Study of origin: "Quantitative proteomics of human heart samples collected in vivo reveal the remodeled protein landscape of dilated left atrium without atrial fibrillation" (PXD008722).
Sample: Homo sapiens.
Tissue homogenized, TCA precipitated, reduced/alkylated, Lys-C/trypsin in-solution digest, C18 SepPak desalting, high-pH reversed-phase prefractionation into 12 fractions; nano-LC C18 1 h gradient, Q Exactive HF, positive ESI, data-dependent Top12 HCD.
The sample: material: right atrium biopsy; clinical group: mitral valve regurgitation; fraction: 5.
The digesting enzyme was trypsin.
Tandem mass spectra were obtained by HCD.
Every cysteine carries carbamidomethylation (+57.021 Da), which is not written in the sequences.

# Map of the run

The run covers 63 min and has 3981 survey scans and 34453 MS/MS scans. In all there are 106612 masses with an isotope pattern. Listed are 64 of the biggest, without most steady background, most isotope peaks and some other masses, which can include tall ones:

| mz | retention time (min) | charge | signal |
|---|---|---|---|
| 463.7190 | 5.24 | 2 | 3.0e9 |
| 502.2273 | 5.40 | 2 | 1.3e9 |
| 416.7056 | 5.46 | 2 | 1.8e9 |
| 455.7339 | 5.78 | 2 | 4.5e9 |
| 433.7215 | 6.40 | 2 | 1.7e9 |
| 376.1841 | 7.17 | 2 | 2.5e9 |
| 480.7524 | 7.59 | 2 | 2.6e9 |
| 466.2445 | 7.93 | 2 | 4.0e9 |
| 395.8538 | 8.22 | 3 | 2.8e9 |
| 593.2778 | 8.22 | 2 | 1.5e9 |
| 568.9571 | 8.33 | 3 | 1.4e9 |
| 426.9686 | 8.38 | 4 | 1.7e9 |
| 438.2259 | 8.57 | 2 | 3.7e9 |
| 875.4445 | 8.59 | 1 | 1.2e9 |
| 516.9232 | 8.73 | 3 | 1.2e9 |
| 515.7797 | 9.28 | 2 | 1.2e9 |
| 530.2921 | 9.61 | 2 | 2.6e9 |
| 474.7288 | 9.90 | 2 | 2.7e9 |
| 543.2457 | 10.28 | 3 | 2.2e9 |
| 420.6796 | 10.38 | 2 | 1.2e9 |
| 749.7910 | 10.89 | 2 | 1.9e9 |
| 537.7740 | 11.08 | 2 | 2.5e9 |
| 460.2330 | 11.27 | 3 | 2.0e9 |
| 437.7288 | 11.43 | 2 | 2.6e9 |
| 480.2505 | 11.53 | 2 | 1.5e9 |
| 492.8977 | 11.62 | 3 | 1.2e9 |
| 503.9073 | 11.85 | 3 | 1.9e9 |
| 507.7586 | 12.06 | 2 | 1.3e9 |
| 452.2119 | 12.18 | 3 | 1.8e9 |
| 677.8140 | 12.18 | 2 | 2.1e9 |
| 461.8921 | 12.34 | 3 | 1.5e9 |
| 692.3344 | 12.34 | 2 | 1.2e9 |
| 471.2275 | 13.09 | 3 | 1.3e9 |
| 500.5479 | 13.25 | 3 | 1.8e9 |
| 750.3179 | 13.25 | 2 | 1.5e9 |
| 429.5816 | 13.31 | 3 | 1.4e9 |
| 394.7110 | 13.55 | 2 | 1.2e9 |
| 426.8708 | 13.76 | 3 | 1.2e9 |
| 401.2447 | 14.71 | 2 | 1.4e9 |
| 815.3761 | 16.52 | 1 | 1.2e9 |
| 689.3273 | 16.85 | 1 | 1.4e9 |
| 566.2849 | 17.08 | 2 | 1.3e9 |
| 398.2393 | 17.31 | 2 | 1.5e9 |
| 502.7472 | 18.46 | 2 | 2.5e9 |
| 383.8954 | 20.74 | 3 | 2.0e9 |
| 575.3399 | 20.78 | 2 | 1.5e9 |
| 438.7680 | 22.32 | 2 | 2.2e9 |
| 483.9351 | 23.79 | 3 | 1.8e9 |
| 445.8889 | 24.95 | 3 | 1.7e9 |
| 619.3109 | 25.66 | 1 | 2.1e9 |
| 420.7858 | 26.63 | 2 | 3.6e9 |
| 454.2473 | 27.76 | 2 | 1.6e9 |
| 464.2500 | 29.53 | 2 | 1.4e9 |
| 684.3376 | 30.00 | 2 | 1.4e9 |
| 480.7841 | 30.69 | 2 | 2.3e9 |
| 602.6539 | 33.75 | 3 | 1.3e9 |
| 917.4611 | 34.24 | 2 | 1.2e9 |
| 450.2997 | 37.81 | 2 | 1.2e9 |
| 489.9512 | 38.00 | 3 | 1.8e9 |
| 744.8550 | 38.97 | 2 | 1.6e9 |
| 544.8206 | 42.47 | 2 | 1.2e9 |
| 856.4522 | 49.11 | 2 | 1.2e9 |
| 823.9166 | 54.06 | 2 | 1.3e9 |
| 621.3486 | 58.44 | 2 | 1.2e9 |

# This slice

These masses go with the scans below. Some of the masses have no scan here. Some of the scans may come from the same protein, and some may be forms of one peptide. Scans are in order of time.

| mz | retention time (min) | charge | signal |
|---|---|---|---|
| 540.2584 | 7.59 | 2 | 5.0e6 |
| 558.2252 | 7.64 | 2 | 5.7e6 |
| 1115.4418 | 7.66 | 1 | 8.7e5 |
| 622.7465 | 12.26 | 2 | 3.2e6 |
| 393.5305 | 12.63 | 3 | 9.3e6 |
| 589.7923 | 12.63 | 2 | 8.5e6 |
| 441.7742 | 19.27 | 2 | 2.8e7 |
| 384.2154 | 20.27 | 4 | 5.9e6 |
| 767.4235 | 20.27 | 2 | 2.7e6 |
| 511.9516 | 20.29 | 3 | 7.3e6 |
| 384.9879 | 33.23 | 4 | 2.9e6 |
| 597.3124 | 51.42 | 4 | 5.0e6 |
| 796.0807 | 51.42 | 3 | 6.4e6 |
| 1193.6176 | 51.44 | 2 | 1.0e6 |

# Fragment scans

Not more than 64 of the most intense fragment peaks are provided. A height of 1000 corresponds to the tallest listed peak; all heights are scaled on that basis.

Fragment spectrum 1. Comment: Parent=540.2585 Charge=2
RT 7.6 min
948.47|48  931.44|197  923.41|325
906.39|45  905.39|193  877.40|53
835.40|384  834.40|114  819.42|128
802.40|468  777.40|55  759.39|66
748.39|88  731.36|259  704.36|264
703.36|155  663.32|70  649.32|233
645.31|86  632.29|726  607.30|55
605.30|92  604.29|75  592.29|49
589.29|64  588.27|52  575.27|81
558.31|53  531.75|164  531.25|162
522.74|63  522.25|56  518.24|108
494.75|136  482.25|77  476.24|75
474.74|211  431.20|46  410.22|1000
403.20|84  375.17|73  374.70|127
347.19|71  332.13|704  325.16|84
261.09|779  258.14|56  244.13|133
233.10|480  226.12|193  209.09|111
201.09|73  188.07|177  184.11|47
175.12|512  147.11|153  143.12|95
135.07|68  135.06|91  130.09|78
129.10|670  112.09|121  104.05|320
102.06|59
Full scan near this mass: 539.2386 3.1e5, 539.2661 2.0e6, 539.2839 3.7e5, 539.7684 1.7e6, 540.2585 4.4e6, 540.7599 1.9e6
Candidate: MEAVGCTRR - 99%
Protein: Obscurin (OBSCN, Q5VST9)
Fragment assignments: y1+ 175.12; y4+ 592.29; y5+ 649.32; y5++ 325.16; y6+ 748.39; y6++ 374.70; y7+ 819.42; y7++ 410.22; y8+ 948.47; y8++ 474.74; b2+ 261.09; b3+ 332.13; b4+ 431.20; b8+ 905.39; y4-NH3+ 575.27; y5-NH3+ 632.29; y6-NH3+ 731.36; y7-NH3+ 802.40; y8-NH3+ 931.44; a2+ 233.10; a4+ 403.20; a8+ 877.40; precursor-H2O++ 531.25; precursor-NH3++ 531.75; internal-EA 201.09; imm. E 102.06; imm. M 104.05; imm. R-NH3 112.09

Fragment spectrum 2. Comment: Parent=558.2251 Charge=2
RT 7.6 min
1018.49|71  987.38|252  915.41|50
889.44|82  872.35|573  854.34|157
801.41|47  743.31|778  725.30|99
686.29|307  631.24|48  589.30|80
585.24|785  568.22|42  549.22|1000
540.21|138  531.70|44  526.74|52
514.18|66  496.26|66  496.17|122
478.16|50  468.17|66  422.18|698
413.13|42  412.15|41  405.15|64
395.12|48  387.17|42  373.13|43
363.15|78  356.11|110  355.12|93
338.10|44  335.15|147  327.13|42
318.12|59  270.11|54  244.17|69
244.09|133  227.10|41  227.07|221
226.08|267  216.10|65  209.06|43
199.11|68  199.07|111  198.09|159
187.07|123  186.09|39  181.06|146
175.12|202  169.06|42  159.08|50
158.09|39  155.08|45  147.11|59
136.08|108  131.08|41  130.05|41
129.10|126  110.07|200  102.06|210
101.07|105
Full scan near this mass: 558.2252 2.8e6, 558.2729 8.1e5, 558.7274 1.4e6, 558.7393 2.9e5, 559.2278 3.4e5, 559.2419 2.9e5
Candidate: QDEGTYSCR - 99%
Protein: Obscurin (OBSCN, Q5VST9)
Fragment assignments: y1+ 175.12; y2+ 335.15; y3+ 422.18; y4+ 585.24; y5+ 686.29; y6+ 743.31; y7+ 872.35; y8+ 987.38; b2+ 244.09; b3+ 373.13; y1-NH3+ 158.09; y2-NH3+ 318.12; y3-NH3+ 405.15; y4-NH3+ 568.22; y6-H2O+ 725.30; y6-H2O++ 363.15; y7-H2O+ 854.34; b2-H2O+ 226.08; b2-NH3+ 227.07; b3-H2O+ 355.12; b3-NH3+ 356.11; b4-H2O+ 412.15; b4-NH3+ 413.13; b5-NH3+ 514.18; a1+ 101.07; a2+ 216.10; precursor-H2O++ 549.22; internal-GT-CO 131.08; internal-GT 159.08; internal-EG-H2O 169.06; internal-EG 187.07; imm. E 102.06; imm. Y 136.08

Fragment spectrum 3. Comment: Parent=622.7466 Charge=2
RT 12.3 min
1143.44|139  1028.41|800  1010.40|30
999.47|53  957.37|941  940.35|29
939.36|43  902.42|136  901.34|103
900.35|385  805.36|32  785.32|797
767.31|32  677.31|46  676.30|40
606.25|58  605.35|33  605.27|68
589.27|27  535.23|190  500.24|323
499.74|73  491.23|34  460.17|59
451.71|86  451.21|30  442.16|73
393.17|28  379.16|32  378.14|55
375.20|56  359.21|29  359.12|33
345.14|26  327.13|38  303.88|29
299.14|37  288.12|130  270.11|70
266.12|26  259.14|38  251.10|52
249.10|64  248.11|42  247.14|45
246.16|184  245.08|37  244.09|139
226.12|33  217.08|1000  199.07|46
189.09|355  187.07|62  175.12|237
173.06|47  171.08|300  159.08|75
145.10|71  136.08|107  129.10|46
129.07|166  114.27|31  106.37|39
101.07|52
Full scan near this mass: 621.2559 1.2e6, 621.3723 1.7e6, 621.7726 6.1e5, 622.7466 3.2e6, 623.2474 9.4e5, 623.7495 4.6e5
Candidate: TDAGDYSCEAR - 99%
Protein: Obscurin (OBSCN, Q5VST9)
Fragment assignments: y1+ 175.12; y2+ 246.16; y3+ 375.20; y4+ 535.23; y6+ 785.32; y6++ 393.17; y7+ 900.35; y8+ 957.37; y9+ 1028.41; y10+ 1143.44; b2+ 217.08; b3+ 288.12; b4+ 345.14; b5+ 460.17; y6-H2O+ 767.31; y8-H2O+ 939.36; y8-NH3+ 940.35; y9-H2O+ 1010.40; b2-H2O+ 199.07; b3-H2O+ 270.11; b4-H2O+ 327.13; b5-H2O+ 442.16; a2+ 189.09; internal-AG-CO 101.07; internal-AG 129.07; internal-DA-CO 159.08; internal-GD 173.06; internal-DA 187.07; internal-DAG 244.09; internal-YS 251.10; internal-DAGD 359.12; imm. Y 136.08

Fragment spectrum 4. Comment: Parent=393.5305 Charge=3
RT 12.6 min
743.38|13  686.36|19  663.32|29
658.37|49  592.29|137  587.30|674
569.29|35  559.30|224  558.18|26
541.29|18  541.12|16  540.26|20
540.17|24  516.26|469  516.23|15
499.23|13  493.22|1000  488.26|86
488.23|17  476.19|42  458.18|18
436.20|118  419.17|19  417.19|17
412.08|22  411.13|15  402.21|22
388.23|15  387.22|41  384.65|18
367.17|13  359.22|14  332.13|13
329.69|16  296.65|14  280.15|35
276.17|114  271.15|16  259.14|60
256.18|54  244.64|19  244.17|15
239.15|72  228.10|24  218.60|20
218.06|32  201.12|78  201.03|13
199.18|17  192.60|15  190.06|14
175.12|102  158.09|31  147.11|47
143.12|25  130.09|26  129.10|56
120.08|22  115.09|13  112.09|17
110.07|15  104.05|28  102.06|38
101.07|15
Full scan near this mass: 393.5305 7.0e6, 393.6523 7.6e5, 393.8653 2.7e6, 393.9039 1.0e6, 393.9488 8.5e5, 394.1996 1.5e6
Candidate: VRMEAVGCTR - 99%
Protein: Obscurin (OBSCN, Q5VST9)
Fragment assignments: y1+ 175.12; y2+ 276.17; y3+ 436.20; y3++ 218.60; y4+ 493.22; y5+ 592.29; y5++ 296.65; y6+ 663.32; y9++ 540.26; b2+ 256.18; b3+ 387.22; b4+ 516.26; b5+ 587.30; b6+ 686.36; b7+ 743.38; y1-NH3+ 158.09; y2-NH3+ 259.14; y3-NH3+ 419.17; y4-NH3+ 476.19; b2-NH3+ 239.15; b2-NH3++ 120.08; b4-NH3+ 499.23; b5-H2O+ 569.29; a3+ 359.22; a4+ 488.26; a5+ 559.30; a6+ 658.37; internal-GC-CO 190.06; internal-GC 218.06; internal-MEA 332.13; internal-RME 417.19; internal-RMEA 488.23; imm. E 102.06; imm. M 104.05; imm. R-NH3 112.09

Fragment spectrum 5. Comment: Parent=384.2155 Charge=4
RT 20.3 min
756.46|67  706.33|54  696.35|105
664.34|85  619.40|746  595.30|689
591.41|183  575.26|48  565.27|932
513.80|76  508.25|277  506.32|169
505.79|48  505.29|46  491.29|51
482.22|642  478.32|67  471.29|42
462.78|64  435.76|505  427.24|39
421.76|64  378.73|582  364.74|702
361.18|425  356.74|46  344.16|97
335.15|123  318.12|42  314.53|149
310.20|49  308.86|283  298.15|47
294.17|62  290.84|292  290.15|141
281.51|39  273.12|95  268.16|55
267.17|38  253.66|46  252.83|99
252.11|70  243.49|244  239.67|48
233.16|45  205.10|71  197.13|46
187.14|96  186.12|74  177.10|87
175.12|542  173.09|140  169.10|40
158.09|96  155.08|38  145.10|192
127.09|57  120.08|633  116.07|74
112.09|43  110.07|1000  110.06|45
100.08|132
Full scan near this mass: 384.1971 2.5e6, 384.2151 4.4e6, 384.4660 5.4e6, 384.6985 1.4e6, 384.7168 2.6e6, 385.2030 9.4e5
Candidate: HRLVLHNVGFADR - 99%
Protein: Obscurin (OBSCN, Q5VST9)
Fragment assignments: y1+ 175.12; y2+ 290.15; y3+ 361.18; y4+ 508.25; y5+ 565.27; y6+ 664.34; b2+ 294.17; b4+ 506.32; b4++ 253.66; b5+ 619.40; b5++ 310.20; b6+ 756.46; b6++ 378.73; b6+++ 252.83; b7++ 435.76; b7+++ 290.84; b9++ 513.80; y1-NH3+ 158.09; y2-NH3+ 273.12; y3-NH3+ 344.16; b7-NH3++ 427.24; b9-NH3++ 505.29; a4+ 478.32; a5+ 591.41; internal-GF-CO 177.10; internal-GF 205.10; internal-HN 252.11; imm. H 110.07; imm. R-NH3 112.09; imm. F 120.08; b9-NH3++ iso1 505.79

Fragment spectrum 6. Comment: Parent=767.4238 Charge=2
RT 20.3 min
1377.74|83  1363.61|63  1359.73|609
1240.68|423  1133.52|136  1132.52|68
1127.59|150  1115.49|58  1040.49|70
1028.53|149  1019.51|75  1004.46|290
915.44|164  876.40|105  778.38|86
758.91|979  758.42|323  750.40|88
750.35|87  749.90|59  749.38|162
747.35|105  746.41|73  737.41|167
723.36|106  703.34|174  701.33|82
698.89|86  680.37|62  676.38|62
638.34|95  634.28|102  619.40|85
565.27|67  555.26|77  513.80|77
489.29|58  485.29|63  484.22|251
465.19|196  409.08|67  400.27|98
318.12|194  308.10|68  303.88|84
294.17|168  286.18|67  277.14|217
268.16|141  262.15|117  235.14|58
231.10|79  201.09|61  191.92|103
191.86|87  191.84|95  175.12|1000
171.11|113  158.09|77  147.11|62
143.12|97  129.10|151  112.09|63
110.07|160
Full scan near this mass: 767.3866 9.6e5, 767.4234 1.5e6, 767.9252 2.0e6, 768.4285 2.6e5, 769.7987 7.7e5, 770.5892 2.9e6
The same neutral mass as scan 5, in a different charge state and at about the same time. The peaks in common include scan 5's b2+, b5+, b9++, y1+ and y5+.
Candidate: HRLVLHNVGFADR - 99%
Protein: Obscurin (OBSCN, Q5VST9)
Fragment assignments: y1+ 175.12; y5+ 565.27; y7+ 778.38; y8+ 915.44; y9+ 1028.53; y10+ 1127.59; y11+ 1240.68; y12++ 698.89; b2+ 294.17; b5+ 619.40; b8++ 485.29; b9++ 513.80; b12+ 1359.73; b12++ 680.37; y1-NH3+ 158.09; b2-NH3+ 277.14; b4-NH3+ 489.29; precursor-H2O++ 758.42; precursor-NH3++ 758.91; imm. H 110.07; imm. R-NH3 112.09

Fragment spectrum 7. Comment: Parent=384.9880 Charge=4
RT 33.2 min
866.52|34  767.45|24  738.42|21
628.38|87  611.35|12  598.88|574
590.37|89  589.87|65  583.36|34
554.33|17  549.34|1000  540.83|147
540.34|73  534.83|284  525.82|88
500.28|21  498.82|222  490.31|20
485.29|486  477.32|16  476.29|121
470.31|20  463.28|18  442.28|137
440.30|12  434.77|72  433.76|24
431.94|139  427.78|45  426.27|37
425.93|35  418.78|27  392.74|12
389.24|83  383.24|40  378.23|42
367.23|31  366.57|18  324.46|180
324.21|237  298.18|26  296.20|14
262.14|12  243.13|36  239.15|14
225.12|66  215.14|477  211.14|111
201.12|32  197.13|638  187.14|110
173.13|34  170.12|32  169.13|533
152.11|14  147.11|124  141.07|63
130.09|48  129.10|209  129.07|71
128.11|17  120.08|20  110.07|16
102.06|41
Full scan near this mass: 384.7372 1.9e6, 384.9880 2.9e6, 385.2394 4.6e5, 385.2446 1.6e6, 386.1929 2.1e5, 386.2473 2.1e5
Candidate: ELPVTLVRPLRDK via the M+1 peak - 99%
Protein: Obscurin (OBSCN, Q5VST9)
Fragment assignments: y1+ 147.11; y2+ 262.14; y5+ 628.38; y6++ 392.74; y7++ 442.28; y8++ 498.82; y9++ 549.34; y9+++ 366.57; y10++ 598.88; y11+++ 431.94; y11++++ 324.21; b2+ 243.13; y1-H2O+ 129.10; y1-NH3+ 130.09; y5-NH3+ 611.35; y6-NH3+ 767.45; y7-NH3+ 866.52; y7-NH3++ 433.76; y8-NH3++ 490.31; y9-H2O++ 540.34; y9-NH3++ 540.83; y10-H2O++ 589.87; y10-NH3++ 590.37; b2-H2O+ 225.12; a1+ 102.06; a2+ 215.14; internal-PV-CO 169.13; internal-VT-CO 173.13; internal-PV 197.13; internal-VT 201.12; internal-LP 211.14; internal-PVT 298.18; internal-TLVR 470.31; y11++++ iso1 324.46

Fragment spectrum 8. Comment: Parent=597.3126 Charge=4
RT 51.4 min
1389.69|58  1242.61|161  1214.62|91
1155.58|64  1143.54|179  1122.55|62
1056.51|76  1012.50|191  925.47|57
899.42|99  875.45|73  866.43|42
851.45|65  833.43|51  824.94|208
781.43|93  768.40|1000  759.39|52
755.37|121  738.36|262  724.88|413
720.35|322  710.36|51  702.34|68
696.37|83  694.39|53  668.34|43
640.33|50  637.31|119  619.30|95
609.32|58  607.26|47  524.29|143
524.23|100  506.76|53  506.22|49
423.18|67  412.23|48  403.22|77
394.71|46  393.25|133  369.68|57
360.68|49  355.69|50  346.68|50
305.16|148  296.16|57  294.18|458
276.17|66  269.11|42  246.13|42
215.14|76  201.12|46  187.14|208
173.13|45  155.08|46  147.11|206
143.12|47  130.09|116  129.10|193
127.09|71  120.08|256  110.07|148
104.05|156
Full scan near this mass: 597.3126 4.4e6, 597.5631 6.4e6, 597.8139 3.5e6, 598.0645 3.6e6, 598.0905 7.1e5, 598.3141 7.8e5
Candidate: GPMHTLTLSGLRPEDSGLMVFK - 99%
Protein: Obscurin (OBSCN, Q5VST9)
Fragment assignments: y1+ 147.11; y2+ 294.18; y3+ 393.25; y4+ 524.29; y6+ 694.39; y7+ 781.43; y10+ 1122.55; y12++ 696.37; y13++ 724.88; y14++ 768.40; y15++ 824.94; b2+ 155.08; b4+ 423.18; b5+ 524.23; b6+ 637.31; b7+ 738.36; b7++ 369.68; b8+ 851.45; y1-H2O+ 129.10; y1-NH3+ 130.09; y2-H2O+ 276.17; y14-H2O++ 759.39; b5-H2O+ 506.22; b6-H2O+ 619.30; b7-H2O+ 720.35; b7-H2O++ 360.68; b8-H2O+ 833.43; b17-H2O++ 866.43; a2+ 127.09; a6+ 609.32; a7+ 710.36; internal-LS-CO 173.13; internal-TL-CO 187.14; internal-LS 201.12; internal-TL 215.14; internal-MH 269.11; imm. M 104.05; imm. H 110.07; imm. F 120.08

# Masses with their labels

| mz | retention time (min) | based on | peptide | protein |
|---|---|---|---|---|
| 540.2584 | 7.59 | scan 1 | MEAVGCTRR | OBSCN |
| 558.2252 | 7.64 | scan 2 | QDEGTYSCR | OBSCN |
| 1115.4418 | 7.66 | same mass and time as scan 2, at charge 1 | QDEGTYSCR | OBSCN |
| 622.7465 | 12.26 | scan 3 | TDAGDYSCEAR | OBSCN |
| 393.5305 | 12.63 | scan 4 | VRMEAVGCTR | OBSCN |
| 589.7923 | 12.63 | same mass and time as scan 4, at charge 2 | VRMEAVGCTR | OBSCN |
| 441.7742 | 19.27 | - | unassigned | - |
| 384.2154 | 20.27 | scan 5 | HRLVLHNVGFADR | OBSCN |
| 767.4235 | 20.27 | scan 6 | HRLVLHNVGFADR | OBSCN |
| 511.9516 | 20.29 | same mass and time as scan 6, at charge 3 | HRLVLHNVGFADR | OBSCN |
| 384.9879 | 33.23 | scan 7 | ELPVTLVRPLRDK via the M+1 peak | OBSCN |
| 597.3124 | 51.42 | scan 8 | GPMHTLTLSGLRPEDSGLMVFK | OBSCN |
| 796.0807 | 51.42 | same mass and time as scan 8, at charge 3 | GPMHTLTLSGLRPEDSGLMVFK | OBSCN |
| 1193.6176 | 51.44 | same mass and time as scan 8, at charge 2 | GPMHTLTLSGLRPEDSGLMVFK | OBSCN |

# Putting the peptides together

- Scans 1, 2, 3, 4, 5, 6, 7 and 8: 7 peptides of Obscurin (OBSCN, Q5VST9). These scans cover residues 863-871, 1047-1057, 1396-1406, 2042-2054, 2128-2149 and 2287-2299 of its 7968 residues.